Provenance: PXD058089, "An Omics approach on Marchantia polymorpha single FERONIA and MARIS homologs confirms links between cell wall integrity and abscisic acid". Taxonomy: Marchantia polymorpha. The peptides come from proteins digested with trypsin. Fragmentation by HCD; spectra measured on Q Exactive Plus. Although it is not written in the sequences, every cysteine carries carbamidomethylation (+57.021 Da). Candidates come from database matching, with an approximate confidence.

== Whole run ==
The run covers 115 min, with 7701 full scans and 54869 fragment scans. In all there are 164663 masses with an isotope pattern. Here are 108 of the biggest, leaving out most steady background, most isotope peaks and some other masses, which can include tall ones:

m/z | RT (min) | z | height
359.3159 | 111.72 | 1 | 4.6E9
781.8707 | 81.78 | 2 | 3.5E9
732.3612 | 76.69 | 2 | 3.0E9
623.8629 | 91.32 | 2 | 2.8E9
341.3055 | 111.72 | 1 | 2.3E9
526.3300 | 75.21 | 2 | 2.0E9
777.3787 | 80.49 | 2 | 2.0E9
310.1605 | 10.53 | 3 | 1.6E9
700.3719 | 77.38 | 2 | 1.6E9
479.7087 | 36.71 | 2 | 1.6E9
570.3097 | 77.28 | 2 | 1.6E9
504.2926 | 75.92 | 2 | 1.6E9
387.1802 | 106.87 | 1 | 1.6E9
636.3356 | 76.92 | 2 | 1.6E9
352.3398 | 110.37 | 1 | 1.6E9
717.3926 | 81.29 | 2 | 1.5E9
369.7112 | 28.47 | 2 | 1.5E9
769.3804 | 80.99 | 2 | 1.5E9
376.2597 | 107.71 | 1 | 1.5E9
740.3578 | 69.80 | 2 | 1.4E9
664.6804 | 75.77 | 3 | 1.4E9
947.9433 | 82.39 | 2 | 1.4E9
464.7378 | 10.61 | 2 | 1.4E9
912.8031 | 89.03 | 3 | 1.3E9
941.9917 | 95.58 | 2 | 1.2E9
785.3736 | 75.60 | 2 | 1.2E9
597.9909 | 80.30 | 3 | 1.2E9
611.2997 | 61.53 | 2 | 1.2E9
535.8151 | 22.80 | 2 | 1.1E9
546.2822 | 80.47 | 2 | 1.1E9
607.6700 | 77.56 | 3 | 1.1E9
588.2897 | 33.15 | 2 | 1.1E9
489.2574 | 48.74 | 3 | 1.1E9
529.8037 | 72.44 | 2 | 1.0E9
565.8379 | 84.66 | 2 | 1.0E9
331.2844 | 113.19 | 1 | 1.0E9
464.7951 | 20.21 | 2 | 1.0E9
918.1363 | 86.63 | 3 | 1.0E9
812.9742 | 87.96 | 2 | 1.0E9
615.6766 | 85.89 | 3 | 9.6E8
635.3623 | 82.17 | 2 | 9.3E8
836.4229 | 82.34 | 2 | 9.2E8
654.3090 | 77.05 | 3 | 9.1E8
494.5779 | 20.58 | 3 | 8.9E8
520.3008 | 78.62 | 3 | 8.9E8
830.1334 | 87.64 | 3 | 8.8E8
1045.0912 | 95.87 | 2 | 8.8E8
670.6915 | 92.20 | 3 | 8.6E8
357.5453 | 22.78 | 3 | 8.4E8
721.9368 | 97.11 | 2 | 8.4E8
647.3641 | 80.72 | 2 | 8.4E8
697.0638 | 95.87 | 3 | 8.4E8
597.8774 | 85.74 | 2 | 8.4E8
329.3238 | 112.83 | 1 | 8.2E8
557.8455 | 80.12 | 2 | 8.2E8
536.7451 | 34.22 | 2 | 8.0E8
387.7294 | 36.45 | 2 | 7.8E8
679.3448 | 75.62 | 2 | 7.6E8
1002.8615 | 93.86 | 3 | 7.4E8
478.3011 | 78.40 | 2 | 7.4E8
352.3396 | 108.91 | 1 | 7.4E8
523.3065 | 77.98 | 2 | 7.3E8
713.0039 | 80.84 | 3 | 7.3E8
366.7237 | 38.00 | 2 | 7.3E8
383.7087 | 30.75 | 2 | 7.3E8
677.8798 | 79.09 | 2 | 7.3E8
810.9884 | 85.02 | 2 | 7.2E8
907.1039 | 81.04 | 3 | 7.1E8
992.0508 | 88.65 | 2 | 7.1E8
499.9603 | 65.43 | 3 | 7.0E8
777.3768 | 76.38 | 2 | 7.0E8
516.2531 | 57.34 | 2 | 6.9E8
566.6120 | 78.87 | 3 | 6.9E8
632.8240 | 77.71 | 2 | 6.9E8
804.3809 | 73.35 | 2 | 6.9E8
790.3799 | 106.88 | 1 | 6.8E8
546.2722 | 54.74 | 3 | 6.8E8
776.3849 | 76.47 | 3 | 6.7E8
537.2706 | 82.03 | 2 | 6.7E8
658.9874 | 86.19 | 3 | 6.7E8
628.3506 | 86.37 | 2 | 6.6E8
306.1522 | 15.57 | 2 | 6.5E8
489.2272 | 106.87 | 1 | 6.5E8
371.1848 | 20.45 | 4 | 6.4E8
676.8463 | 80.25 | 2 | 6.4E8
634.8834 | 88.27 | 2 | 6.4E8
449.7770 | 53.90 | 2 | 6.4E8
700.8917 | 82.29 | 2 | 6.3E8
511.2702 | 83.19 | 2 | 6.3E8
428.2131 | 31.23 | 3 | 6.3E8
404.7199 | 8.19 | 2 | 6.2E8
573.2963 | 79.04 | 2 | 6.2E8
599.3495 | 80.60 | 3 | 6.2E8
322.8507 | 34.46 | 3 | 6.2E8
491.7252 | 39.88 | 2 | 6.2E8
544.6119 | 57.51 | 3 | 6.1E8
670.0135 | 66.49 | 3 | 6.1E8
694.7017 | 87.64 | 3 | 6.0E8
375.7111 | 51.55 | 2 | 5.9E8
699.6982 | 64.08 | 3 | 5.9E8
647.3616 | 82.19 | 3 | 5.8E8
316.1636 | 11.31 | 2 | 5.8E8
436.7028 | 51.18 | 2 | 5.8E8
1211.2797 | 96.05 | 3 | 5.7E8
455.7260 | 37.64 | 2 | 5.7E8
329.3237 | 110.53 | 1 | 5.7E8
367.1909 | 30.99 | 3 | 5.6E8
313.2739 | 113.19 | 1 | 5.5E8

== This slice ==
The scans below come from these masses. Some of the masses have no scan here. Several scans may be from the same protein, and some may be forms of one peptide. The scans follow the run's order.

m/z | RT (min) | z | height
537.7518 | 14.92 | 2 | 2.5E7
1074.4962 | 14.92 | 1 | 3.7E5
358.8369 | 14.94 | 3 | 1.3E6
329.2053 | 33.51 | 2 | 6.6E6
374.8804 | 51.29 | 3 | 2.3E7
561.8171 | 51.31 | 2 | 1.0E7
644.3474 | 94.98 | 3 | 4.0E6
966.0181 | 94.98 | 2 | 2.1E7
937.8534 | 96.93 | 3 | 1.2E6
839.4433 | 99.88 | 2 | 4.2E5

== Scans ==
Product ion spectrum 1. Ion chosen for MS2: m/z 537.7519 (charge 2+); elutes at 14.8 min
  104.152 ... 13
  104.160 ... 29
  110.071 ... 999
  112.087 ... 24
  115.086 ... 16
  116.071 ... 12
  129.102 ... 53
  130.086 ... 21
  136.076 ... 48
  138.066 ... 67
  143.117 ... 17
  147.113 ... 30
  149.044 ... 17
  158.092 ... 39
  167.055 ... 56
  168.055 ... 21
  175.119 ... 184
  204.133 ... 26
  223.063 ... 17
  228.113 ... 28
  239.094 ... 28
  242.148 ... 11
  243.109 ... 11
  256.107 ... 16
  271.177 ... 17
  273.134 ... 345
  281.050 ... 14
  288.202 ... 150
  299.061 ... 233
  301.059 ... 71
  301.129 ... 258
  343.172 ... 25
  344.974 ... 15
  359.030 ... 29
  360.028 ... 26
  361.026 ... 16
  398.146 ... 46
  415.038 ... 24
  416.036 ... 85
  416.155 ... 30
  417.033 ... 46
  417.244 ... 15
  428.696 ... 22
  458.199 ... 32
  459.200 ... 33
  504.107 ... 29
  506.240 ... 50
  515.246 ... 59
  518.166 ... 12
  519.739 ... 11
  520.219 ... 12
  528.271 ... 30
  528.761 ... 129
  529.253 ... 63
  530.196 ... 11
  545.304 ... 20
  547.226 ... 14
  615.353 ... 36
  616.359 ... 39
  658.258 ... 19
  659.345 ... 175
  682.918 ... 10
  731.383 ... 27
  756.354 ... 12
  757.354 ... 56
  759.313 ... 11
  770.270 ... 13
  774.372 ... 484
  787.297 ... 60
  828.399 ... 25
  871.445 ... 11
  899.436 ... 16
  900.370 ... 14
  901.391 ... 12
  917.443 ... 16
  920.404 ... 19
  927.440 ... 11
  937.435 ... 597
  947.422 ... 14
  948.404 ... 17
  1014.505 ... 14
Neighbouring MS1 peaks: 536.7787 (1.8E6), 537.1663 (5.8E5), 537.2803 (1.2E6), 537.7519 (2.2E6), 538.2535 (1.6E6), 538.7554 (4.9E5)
Rank 1: HYDNQELR [99%]
Source protein: histidinol-phosphate transaminase (AXG93_1154s1790, A0A176WT51)
Ion assignments:
110.071	immonium H
112.087	immonium R-NH3
136.076	immonium Y
158.092	y_1-NH3
175.119	y_1
243.109	internal-NQ
271.177	y_2-NH3
273.134	a_2
288.202	y_2
301.129	b_2
398.146	b_3-H2O
416.155	b_3
417.244	y_3
528.271	y_4-NH3
530.196	b_4
545.304	y_4
658.258	b_5
659.345	y_5
770.270	b_6-NH3
774.372	y_6
787.297	b_6
920.404	y_7-NH3
937.435	y_7

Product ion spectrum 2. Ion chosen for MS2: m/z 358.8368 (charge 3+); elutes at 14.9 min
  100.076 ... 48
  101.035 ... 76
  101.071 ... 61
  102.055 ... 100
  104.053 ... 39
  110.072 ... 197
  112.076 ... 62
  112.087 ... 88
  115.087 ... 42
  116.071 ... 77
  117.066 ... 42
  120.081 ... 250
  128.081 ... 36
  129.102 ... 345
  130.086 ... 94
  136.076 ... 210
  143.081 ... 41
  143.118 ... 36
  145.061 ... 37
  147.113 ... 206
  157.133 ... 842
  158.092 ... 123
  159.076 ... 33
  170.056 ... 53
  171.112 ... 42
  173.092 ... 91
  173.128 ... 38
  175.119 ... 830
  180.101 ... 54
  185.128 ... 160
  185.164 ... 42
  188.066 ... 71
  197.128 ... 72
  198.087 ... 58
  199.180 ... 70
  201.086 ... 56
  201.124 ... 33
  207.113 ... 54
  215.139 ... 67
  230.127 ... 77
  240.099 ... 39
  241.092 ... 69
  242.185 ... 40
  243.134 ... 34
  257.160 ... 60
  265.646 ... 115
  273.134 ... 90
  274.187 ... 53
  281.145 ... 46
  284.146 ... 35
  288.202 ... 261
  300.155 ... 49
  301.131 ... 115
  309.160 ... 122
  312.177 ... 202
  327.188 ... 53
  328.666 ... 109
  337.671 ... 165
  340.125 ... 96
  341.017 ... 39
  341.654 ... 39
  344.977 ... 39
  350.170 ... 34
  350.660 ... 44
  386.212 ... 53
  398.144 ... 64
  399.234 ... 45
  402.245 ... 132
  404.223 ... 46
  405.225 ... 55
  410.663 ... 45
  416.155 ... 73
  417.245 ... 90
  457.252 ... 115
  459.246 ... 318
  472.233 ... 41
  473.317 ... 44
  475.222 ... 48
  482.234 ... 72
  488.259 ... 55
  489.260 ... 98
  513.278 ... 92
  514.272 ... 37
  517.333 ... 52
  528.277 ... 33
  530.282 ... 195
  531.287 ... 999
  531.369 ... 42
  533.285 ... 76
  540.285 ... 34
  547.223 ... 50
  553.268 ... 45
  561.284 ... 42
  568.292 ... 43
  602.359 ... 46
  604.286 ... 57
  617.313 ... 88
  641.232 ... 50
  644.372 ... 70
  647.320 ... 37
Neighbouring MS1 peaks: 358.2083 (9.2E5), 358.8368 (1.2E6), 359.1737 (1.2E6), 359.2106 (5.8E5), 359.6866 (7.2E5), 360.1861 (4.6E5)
Same neutral mass as scan 1, in a different charge state and at about the same time. Shared peaks include that scan's b_2, b_3, y_1, y_2 and y_3.
Rank 1: HYDNQELR [95%]
Source protein: histidinol-phosphate transaminase (AXG93_1154s1790, A0A176WT51)
Ion assignments:
101.071	immonium Q
102.055	immonium E
110.072	immonium H
112.087	immonium R-NH3
136.076	immonium Y
158.092	y_1-NH3
175.119	y_1
273.134	a_2
288.202	y_2
301.131	b_2
398.144	b_3-H2O
399.234	y_3-H2O
416.155	b_3
417.245	y_3
528.277	y_4-NH3
641.232	b_5-NH3

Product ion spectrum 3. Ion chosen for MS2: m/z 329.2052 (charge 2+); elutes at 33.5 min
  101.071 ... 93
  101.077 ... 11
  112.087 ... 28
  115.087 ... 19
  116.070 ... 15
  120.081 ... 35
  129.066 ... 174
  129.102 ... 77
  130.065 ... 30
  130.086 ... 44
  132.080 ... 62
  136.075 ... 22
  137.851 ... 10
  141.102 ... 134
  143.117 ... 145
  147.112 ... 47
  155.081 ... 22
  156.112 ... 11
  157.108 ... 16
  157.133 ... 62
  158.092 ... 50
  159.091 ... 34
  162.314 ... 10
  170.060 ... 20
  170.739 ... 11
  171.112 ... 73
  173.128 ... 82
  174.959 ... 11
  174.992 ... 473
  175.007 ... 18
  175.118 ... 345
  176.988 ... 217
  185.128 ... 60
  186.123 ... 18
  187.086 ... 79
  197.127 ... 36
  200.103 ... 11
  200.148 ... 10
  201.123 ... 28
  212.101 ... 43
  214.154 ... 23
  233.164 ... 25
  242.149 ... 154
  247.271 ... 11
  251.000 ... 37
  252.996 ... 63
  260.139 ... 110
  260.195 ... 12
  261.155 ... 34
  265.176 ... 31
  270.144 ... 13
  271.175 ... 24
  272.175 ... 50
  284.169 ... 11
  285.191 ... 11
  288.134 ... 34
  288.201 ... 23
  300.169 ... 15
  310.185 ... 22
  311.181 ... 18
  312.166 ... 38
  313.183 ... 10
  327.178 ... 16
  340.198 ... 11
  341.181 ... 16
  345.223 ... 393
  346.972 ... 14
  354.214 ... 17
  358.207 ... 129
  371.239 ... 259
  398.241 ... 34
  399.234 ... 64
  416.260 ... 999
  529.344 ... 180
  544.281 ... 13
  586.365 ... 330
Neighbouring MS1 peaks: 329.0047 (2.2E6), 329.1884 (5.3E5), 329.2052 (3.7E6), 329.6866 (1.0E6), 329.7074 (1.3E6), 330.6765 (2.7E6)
Rank 1: AGLAGLR [99%]
Source protein: histidinol-phosphate transaminase (AXG93_1154s1790, A0A176WT51)
Ion assignments:
101.071	a_2
112.087	immonium R-NH3
129.066	b_2
143.117	internal-GL-CO
157.108	y_1-H2O
157.133	internal-LA-CO
158.092	y_1-NH3
171.112	internal-GL
175.118	y_1
185.128	internal-LA
214.154	a_3
242.149	b_3
265.176	y_5^2
271.175	y_2-NH3
285.191	a_4
288.201	y_2
313.183	b_4
345.223	y_3
399.234	y_4-NH3
416.260	y_4
529.344	y_5
586.365	y_6

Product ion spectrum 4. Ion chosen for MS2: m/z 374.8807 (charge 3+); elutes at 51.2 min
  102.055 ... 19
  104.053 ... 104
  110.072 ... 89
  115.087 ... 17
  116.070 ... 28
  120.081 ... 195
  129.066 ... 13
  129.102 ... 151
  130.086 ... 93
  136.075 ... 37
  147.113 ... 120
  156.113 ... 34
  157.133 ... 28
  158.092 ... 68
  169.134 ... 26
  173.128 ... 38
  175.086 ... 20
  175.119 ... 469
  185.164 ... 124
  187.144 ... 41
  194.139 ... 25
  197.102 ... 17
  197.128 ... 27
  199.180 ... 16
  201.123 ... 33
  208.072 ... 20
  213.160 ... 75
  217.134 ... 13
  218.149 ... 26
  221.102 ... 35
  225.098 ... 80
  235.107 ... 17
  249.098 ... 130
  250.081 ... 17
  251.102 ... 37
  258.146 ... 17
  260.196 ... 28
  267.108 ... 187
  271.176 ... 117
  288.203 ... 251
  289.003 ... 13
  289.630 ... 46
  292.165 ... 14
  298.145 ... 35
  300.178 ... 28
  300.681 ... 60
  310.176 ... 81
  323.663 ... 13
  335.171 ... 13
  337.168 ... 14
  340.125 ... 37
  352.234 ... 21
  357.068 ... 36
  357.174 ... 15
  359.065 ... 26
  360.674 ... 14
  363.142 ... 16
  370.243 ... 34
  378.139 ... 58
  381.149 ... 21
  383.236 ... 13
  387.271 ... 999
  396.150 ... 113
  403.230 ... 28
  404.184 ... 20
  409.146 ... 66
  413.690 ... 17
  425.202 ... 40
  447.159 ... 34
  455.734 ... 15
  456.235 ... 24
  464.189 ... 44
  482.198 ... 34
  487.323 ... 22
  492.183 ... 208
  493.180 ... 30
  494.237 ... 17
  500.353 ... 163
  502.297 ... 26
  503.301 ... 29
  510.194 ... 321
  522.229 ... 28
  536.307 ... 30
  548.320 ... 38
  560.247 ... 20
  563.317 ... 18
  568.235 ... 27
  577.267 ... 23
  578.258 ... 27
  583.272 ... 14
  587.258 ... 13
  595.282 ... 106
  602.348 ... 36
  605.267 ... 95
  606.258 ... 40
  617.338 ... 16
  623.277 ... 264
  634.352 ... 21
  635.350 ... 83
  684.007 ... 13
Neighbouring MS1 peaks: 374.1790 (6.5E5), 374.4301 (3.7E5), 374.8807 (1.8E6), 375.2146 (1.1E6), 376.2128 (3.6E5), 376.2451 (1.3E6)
Rank 1: EHENLIVLR [99%]
Source protein: histidinol-phosphate transaminase (AXG93_1154s1790, A0A176WT51)
Ion assignments:
102.055	a_1
110.072	immonium H
158.092	y_1-NH3
175.119	y_1
185.164	internal-IV-CO
194.139	y_3^2
213.160	internal-IV
249.098	b_2-H2O
267.108	b_2
271.176	y_2-NH3
288.203	y_2
357.174	internal-ENL
363.142	internal-HEN-H2O
370.243	y_3-NH3
378.139	b_3-H2O
381.149	internal-HEN
387.271	y_3
396.150	b_3
482.198	a_4
492.183	b_4-H2O
494.237	internal-HENL
500.353	y_4
510.194	b_4
595.282	a_5
605.267	b_5-H2O
623.277	b_5

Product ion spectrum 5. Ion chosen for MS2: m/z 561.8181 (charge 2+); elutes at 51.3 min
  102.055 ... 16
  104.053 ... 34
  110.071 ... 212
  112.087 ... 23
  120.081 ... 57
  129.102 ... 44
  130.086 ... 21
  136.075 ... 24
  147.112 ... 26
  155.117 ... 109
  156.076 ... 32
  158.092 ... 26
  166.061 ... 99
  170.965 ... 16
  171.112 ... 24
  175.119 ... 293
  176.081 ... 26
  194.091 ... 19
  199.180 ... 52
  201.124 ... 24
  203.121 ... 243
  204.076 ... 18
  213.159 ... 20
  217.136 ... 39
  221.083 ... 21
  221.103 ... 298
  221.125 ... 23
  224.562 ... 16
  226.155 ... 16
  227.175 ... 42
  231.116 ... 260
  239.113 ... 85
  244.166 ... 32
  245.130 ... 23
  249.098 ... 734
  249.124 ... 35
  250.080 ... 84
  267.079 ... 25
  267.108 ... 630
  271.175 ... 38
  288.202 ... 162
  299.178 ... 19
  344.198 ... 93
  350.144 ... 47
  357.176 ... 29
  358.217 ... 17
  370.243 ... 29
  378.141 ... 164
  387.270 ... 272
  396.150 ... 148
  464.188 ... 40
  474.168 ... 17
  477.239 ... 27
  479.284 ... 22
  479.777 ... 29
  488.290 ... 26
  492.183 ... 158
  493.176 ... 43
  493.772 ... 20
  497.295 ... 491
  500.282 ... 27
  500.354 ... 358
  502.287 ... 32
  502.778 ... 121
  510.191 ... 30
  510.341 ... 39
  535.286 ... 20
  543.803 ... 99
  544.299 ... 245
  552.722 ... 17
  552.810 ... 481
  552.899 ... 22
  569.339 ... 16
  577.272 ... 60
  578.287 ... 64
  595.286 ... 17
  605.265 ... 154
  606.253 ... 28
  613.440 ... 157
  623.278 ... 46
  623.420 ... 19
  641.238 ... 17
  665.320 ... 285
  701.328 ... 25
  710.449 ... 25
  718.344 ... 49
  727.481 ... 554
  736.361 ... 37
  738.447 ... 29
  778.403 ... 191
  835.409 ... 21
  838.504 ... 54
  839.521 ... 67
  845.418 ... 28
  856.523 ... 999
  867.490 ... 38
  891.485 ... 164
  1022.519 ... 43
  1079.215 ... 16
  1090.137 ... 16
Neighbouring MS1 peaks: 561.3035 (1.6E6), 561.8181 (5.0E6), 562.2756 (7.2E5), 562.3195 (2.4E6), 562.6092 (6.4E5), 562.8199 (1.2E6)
Same neutral mass as scan 4, in a different charge state and at about the same time. Shared peaks include scan 4's b_2, b_3, b_4, b_5, y_1, y_2, y_3 and y_4.
Rank 1: EHENLIVLR [99%]
Source protein: histidinol-phosphate transaminase (AXG93_1154s1790, A0A176WT51)
Ion assignments:
102.055	a_1
110.071	immonium H
112.087	immonium R-NH3
158.092	y_1-NH3
175.119	y_1
199.180	internal-LI-CO
213.159	internal-IV
227.175	internal-LI
239.113	a_2
249.098	b_2-H2O
267.108	b_2
271.175	y_2-NH3
288.202	y_2
357.176	internal-ENL
370.243	y_3-NH3
378.141	b_3-H2O
387.270	y_3
396.150	b_3
488.290	y_8-H2O^2
492.183	b_4-H2O
497.295	y_8^2
500.354	y_4
510.191	b_4
552.810	precursor-H2O^2
595.286	a_5
605.265	b_5-H2O
606.253	b_5-NH3
613.440	y_5
623.278	b_5
710.449	y_6-NH3
718.344	b_6-H2O
727.481	y_6
736.361	b_6
856.523	y_7
Apparently also in the isolation window: VMLLSTTSNR [z=2] - b_2 231.116, b_3 344.198, y_4 477.239, y_5 578.287, y_6 665.320, y_7 778.403, y_8 891.485

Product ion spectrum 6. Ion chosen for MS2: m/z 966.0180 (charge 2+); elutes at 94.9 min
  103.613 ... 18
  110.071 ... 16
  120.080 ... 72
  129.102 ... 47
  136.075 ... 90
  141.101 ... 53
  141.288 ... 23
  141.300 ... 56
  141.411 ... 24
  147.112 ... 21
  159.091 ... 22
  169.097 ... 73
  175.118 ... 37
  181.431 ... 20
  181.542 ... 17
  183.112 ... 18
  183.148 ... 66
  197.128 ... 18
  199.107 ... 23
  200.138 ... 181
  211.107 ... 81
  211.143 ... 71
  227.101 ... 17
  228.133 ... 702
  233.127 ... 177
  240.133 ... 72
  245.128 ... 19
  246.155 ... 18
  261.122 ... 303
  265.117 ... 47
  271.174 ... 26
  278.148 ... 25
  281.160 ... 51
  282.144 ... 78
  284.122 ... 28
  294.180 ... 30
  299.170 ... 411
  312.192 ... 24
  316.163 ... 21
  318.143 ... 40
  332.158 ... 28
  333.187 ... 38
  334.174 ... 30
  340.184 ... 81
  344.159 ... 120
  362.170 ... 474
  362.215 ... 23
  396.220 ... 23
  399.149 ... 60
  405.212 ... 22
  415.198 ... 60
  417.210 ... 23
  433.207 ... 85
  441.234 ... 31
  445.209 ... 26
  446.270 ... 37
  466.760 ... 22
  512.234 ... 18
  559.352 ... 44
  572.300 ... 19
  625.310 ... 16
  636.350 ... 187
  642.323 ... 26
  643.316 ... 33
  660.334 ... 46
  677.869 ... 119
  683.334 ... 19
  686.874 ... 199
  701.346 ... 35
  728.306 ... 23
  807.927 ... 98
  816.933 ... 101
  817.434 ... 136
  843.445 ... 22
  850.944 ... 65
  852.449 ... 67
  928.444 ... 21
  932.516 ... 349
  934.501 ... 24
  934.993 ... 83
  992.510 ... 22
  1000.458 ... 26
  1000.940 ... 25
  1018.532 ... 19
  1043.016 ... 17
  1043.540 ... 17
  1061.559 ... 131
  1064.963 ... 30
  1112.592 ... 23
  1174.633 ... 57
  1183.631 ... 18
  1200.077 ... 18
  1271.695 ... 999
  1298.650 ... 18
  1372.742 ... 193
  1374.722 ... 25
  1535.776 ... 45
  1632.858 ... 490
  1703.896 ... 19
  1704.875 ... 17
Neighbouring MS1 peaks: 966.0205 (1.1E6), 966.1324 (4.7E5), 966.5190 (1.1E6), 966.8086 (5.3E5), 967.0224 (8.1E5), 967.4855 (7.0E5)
Rank 1: NLAPYTPIEPFEILSAR [99%]
Source protein: histidinol-phosphate transaminase (AXG93_1154s1790, A0A176WT51)
Ion assignments:
120.080	immonium F
136.075	immonium Y
141.101	internal-AP-CO
169.097	internal-AP
175.118	y_1
183.148	internal-PI-CO
199.107	internal-TP
200.138	a_2
211.107	b_2-NH3
211.143	internal-PI
227.101	internal-EP
228.133	b_2
233.127	internal-PY-CO
245.128	internal-PF
246.155	y_2
261.122	internal-PY
265.117	internal-YT
271.174	a_3
281.160	b_3-H2O
282.144	b_3-NH3
294.180	internal-TPI-H2O
299.170	b_3
312.192	internal-TPI
316.163	y_3-NH3
332.158	internal-APY
333.187	y_3
340.184	internal-PIE
344.159	internal-PYT-H2O
362.170	internal-PYT
396.220	b_4
433.207	internal-APYT
441.234	internal-TPIE
446.270	y_4
466.760	y_8^2
559.352	y_5
636.350	y_11^2
642.323	b_6-H2O
660.334	b_6
677.869	y_12-H2O^2
686.874	y_12^2
701.346	internal-PYTPIE
807.927	y_14-H2O^2
816.933	y_14^2
817.434	y_14^2 13C
843.445	y_15-H2O^2
852.449	y_15^2
932.516	y_8
1043.540	y_9-H2O
1061.559	y_9
1174.633	y_10
1271.695	y_11
1372.742	y_12
1632.858	y_14
1703.896	y_15

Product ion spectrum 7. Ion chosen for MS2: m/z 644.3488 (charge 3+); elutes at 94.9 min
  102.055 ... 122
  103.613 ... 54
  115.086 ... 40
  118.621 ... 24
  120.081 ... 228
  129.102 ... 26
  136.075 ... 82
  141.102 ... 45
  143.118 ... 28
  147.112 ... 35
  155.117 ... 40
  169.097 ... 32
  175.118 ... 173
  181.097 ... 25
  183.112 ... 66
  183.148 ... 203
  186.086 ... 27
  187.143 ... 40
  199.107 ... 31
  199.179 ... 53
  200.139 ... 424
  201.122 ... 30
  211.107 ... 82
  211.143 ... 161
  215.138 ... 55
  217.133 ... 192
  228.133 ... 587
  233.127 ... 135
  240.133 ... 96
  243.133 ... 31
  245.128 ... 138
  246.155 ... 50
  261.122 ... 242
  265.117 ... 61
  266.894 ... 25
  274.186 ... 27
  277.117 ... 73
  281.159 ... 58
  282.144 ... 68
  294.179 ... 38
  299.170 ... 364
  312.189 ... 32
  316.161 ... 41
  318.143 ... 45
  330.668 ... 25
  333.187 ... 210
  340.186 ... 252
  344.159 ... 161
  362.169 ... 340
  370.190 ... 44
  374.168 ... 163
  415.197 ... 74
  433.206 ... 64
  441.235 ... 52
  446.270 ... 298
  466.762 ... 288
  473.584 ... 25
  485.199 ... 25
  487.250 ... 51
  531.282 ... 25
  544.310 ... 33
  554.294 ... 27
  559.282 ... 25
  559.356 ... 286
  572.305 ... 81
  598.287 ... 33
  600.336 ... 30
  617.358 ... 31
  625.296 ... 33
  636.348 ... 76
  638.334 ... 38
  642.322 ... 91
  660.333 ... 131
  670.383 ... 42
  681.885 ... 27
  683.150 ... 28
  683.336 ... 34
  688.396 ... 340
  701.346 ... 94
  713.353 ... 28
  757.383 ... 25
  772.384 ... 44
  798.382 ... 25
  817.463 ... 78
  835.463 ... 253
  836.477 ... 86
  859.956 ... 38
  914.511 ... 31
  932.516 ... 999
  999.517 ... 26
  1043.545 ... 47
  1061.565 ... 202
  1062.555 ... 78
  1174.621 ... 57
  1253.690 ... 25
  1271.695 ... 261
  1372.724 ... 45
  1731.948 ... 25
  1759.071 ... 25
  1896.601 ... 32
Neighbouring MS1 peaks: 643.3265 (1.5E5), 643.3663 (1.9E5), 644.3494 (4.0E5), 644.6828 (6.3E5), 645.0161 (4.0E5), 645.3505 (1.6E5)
The same neutral mass as scan 6, in a different charge state and at about the same time. Recurring here: that scan's y_3, y_4, y_5, y_8, y_8^2, y_9, y_11 and y_11^2.
Rank 1: NLAPYTPIEPFEILSAR [99%]
Source protein: histidinol-phosphate transaminase (AXG93_1154s1790, A0A176WT51)
Ion assignments:
102.055	immonium E
120.081	immonium F
136.075	immonium Y
141.102	internal-AP-CO
169.097	internal-AP
175.118	y_1
181.097	internal-TP-H2O
183.112	internal-LS-H2O
183.148	internal-PI-CO
199.107	internal-TP
200.139	a_2
201.122	internal-LS
211.107	b_2-NH3
211.143	internal-PI
215.138	internal-IE-CO
217.133	internal-PF-CO
228.133	b_2
233.127	internal-PY-CO
243.133	internal-IE
245.128	internal-PF
246.155	y_2
261.122	internal-PY
265.117	internal-YT
277.117	internal-FE
281.159	b_3-H2O
282.144	b_3-NH3
294.179	internal-TPI-H2O
299.170	b_3
312.189	internal-TPI
316.161	y_3-NH3
333.187	y_3
340.186	internal-PIE
344.159	internal-PYT-H2O
362.169	internal-PYT
374.168	internal-EPF
433.206	internal-APYT
441.235	internal-TPIE
446.270	y_4
466.762	y_8^2
487.250	internal-IEPF
531.282	y_9^2
559.282	b_5
559.356	y_5
572.305	internal-PYTPI
600.336	internal-PFEIL
636.348	y_11^2
642.322	b_6-H2O
660.333	b_6
670.383	y_6-H2O
688.396	y_6
701.346	internal-PYTPIE
757.383	b_7
835.463	y_7
914.511	y_8-H2O
932.516	y_8
999.517	b_9
1043.545	y_9-H2O
1061.565	y_9
1253.690	y_11-H2O
1271.695	y_11

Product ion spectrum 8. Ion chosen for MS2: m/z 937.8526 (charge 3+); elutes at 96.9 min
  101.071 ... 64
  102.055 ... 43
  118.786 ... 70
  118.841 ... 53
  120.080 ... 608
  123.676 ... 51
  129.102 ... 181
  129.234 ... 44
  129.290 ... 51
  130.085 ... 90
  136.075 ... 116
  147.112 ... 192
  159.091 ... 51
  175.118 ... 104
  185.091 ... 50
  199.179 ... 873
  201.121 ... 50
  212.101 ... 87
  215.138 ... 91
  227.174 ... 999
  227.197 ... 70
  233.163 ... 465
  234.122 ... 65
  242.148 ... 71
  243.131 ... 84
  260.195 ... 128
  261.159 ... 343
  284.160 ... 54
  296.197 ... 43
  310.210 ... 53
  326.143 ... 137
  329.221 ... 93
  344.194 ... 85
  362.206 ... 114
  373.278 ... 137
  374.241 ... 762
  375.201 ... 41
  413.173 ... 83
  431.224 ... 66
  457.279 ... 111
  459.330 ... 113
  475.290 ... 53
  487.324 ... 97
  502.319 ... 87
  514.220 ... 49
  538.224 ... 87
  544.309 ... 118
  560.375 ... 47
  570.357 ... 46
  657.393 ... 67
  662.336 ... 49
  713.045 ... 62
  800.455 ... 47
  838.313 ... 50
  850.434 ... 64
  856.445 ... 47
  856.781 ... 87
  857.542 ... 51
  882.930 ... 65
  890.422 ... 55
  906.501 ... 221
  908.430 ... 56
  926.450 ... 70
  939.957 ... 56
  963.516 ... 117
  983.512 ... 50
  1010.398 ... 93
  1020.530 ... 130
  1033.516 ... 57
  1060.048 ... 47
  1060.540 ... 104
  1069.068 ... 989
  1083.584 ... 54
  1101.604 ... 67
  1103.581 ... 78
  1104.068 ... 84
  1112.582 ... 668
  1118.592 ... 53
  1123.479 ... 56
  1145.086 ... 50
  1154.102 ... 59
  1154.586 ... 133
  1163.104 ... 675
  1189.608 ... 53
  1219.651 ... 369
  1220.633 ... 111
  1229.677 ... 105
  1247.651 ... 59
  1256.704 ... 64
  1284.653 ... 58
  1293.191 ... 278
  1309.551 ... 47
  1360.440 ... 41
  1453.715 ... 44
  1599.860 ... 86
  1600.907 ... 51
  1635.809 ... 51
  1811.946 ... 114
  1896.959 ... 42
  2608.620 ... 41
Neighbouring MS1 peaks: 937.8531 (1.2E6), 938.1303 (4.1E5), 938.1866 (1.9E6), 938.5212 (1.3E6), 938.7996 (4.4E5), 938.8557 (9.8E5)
Rank 1: LIFLTSPNNPDGSLIKEDELLEILK [99%]
Source protein: histidinol-phosphate transaminase (AXG93_1154s1790, A0A176WT51)
Ion assignments:
102.055	immonium E
120.080	immonium F
129.102	y_1-H2O
130.085	y_1-NH3
147.112	y_1
185.091	internal-SP
199.179	a_2
201.121	internal-SL
212.101	internal-PN
215.138	internal-LT
227.174	b_2
233.163	internal-IF-CO
243.131	internal-EL
260.195	y_2
261.159	internal-IF
326.143	internal-PNN
344.194	internal-FLT-H2O
362.206	internal-FLT
373.278	y_3
374.241	b_3
413.173	internal-SPNN
459.330	a_4
475.290	internal-IFLT
487.324	b_4
502.319	y_4
538.224	internal-PNNPD
570.357	b_5-H2O
657.393	b_6-H2O
800.455	y_14^2
857.542	y_7
906.501	y_16^2
963.516	y_17^2
983.512	b_9-NH3
1020.530	y_18^2
1033.516	b_19-H2O^2
1060.048	y_19-H2O^2
1060.540	y_19-NH3^2
1069.068	y_19^2
1083.584	y_9-H2O
1101.604	y_9
1103.581	y_20-H2O^2
1104.068	y_20-NH3^2
1112.582	y_20^2
1154.102	y_21-H2O^2
1154.586	y_21-NH3^2
1163.104	y_21^2
1219.651	y_22^2
1229.677	y_10
1284.653	y_23-NH3^2
1293.191	y_23^2

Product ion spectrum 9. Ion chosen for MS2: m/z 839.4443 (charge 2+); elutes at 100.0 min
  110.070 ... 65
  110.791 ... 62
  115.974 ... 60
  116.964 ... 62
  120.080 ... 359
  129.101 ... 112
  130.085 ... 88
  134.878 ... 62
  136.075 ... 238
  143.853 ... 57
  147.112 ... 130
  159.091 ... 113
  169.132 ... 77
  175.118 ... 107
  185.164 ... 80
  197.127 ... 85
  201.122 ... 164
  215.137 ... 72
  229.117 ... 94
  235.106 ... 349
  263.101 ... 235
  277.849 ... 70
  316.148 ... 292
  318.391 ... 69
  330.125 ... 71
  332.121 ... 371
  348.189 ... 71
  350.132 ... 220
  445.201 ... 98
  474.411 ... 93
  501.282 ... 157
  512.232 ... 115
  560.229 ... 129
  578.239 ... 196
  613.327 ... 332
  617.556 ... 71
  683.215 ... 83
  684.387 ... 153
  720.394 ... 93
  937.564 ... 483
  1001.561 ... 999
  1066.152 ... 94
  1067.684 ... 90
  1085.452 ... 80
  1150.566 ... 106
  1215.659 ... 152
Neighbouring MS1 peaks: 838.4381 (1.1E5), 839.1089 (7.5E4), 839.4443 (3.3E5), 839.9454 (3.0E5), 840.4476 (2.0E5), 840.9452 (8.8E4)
Rank 1: DFSLDVPAILM[+15.9949]AIEK [90%]
Source protein: histidinol-phosphate transaminase (AXG93_1154s1790, A0A176WT51)
Ion assignments:
120.080	immonium F
129.101	y_1-H2O
130.085	y_1-NH3
147.112	y_1
169.132	internal-VP-CO
197.127	internal-VP
201.122	internal-SL
229.117	internal-LD
235.106	a_2
263.101	b_2
316.148	internal-SLD
332.121	b_3-H2O
348.189	internal-FSL
350.132	b_3
445.201	b_4-H2O
501.282	y_9^2
560.229	b_5-H2O
578.239	b_5
720.394	y_6
937.564	y_9-CH4SO
1001.561	y_9
1215.659	y_11

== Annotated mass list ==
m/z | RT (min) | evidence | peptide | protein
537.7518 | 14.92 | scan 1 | HYDNQELR | histidinol-phosphate transaminase (A0A176WT51)
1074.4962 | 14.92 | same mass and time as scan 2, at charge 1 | HYDNQELR | histidinol-phosphate transaminase (A0A176WT51)
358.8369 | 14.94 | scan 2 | HYDNQELR | histidinol-phosphate transaminase (A0A176WT51)
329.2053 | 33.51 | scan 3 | AGLAGLR | histidinol-phosphate transaminase (A0A176WT51)
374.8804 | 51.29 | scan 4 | EHENLIVLR | histidinol-phosphate transaminase (A0A176WT51)
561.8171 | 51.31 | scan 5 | EHENLIVLR | histidinol-phosphate transaminase (A0A176WT51)
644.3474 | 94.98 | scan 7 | NLAPYTPIEPFEILSAR | histidinol-phosphate transaminase (A0A176WT51)
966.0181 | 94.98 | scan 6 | NLAPYTPIEPFEILSAR | histidinol-phosphate transaminase (A0A176WT51)
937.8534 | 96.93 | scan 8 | LIFLTSPNNPDGSLIKEDELLEILK | histidinol-phosphate transaminase (A0A176WT51)
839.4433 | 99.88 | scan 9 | DFSLDVPAILM[+15.9949]AIEK | histidinol-phosphate transaminase (A0A176WT51)

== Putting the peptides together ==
- Scans 1, 2, 3, 4, 5, 6, 7, 8 and 9: 6 peptides of histidinol-phosphate transaminase (AXG93_1154s1790, A0A176WT51). These scans cover residues 68-84, 197-211, 216-240, 266-274, 280-286 and 388-395 of its 419 residues.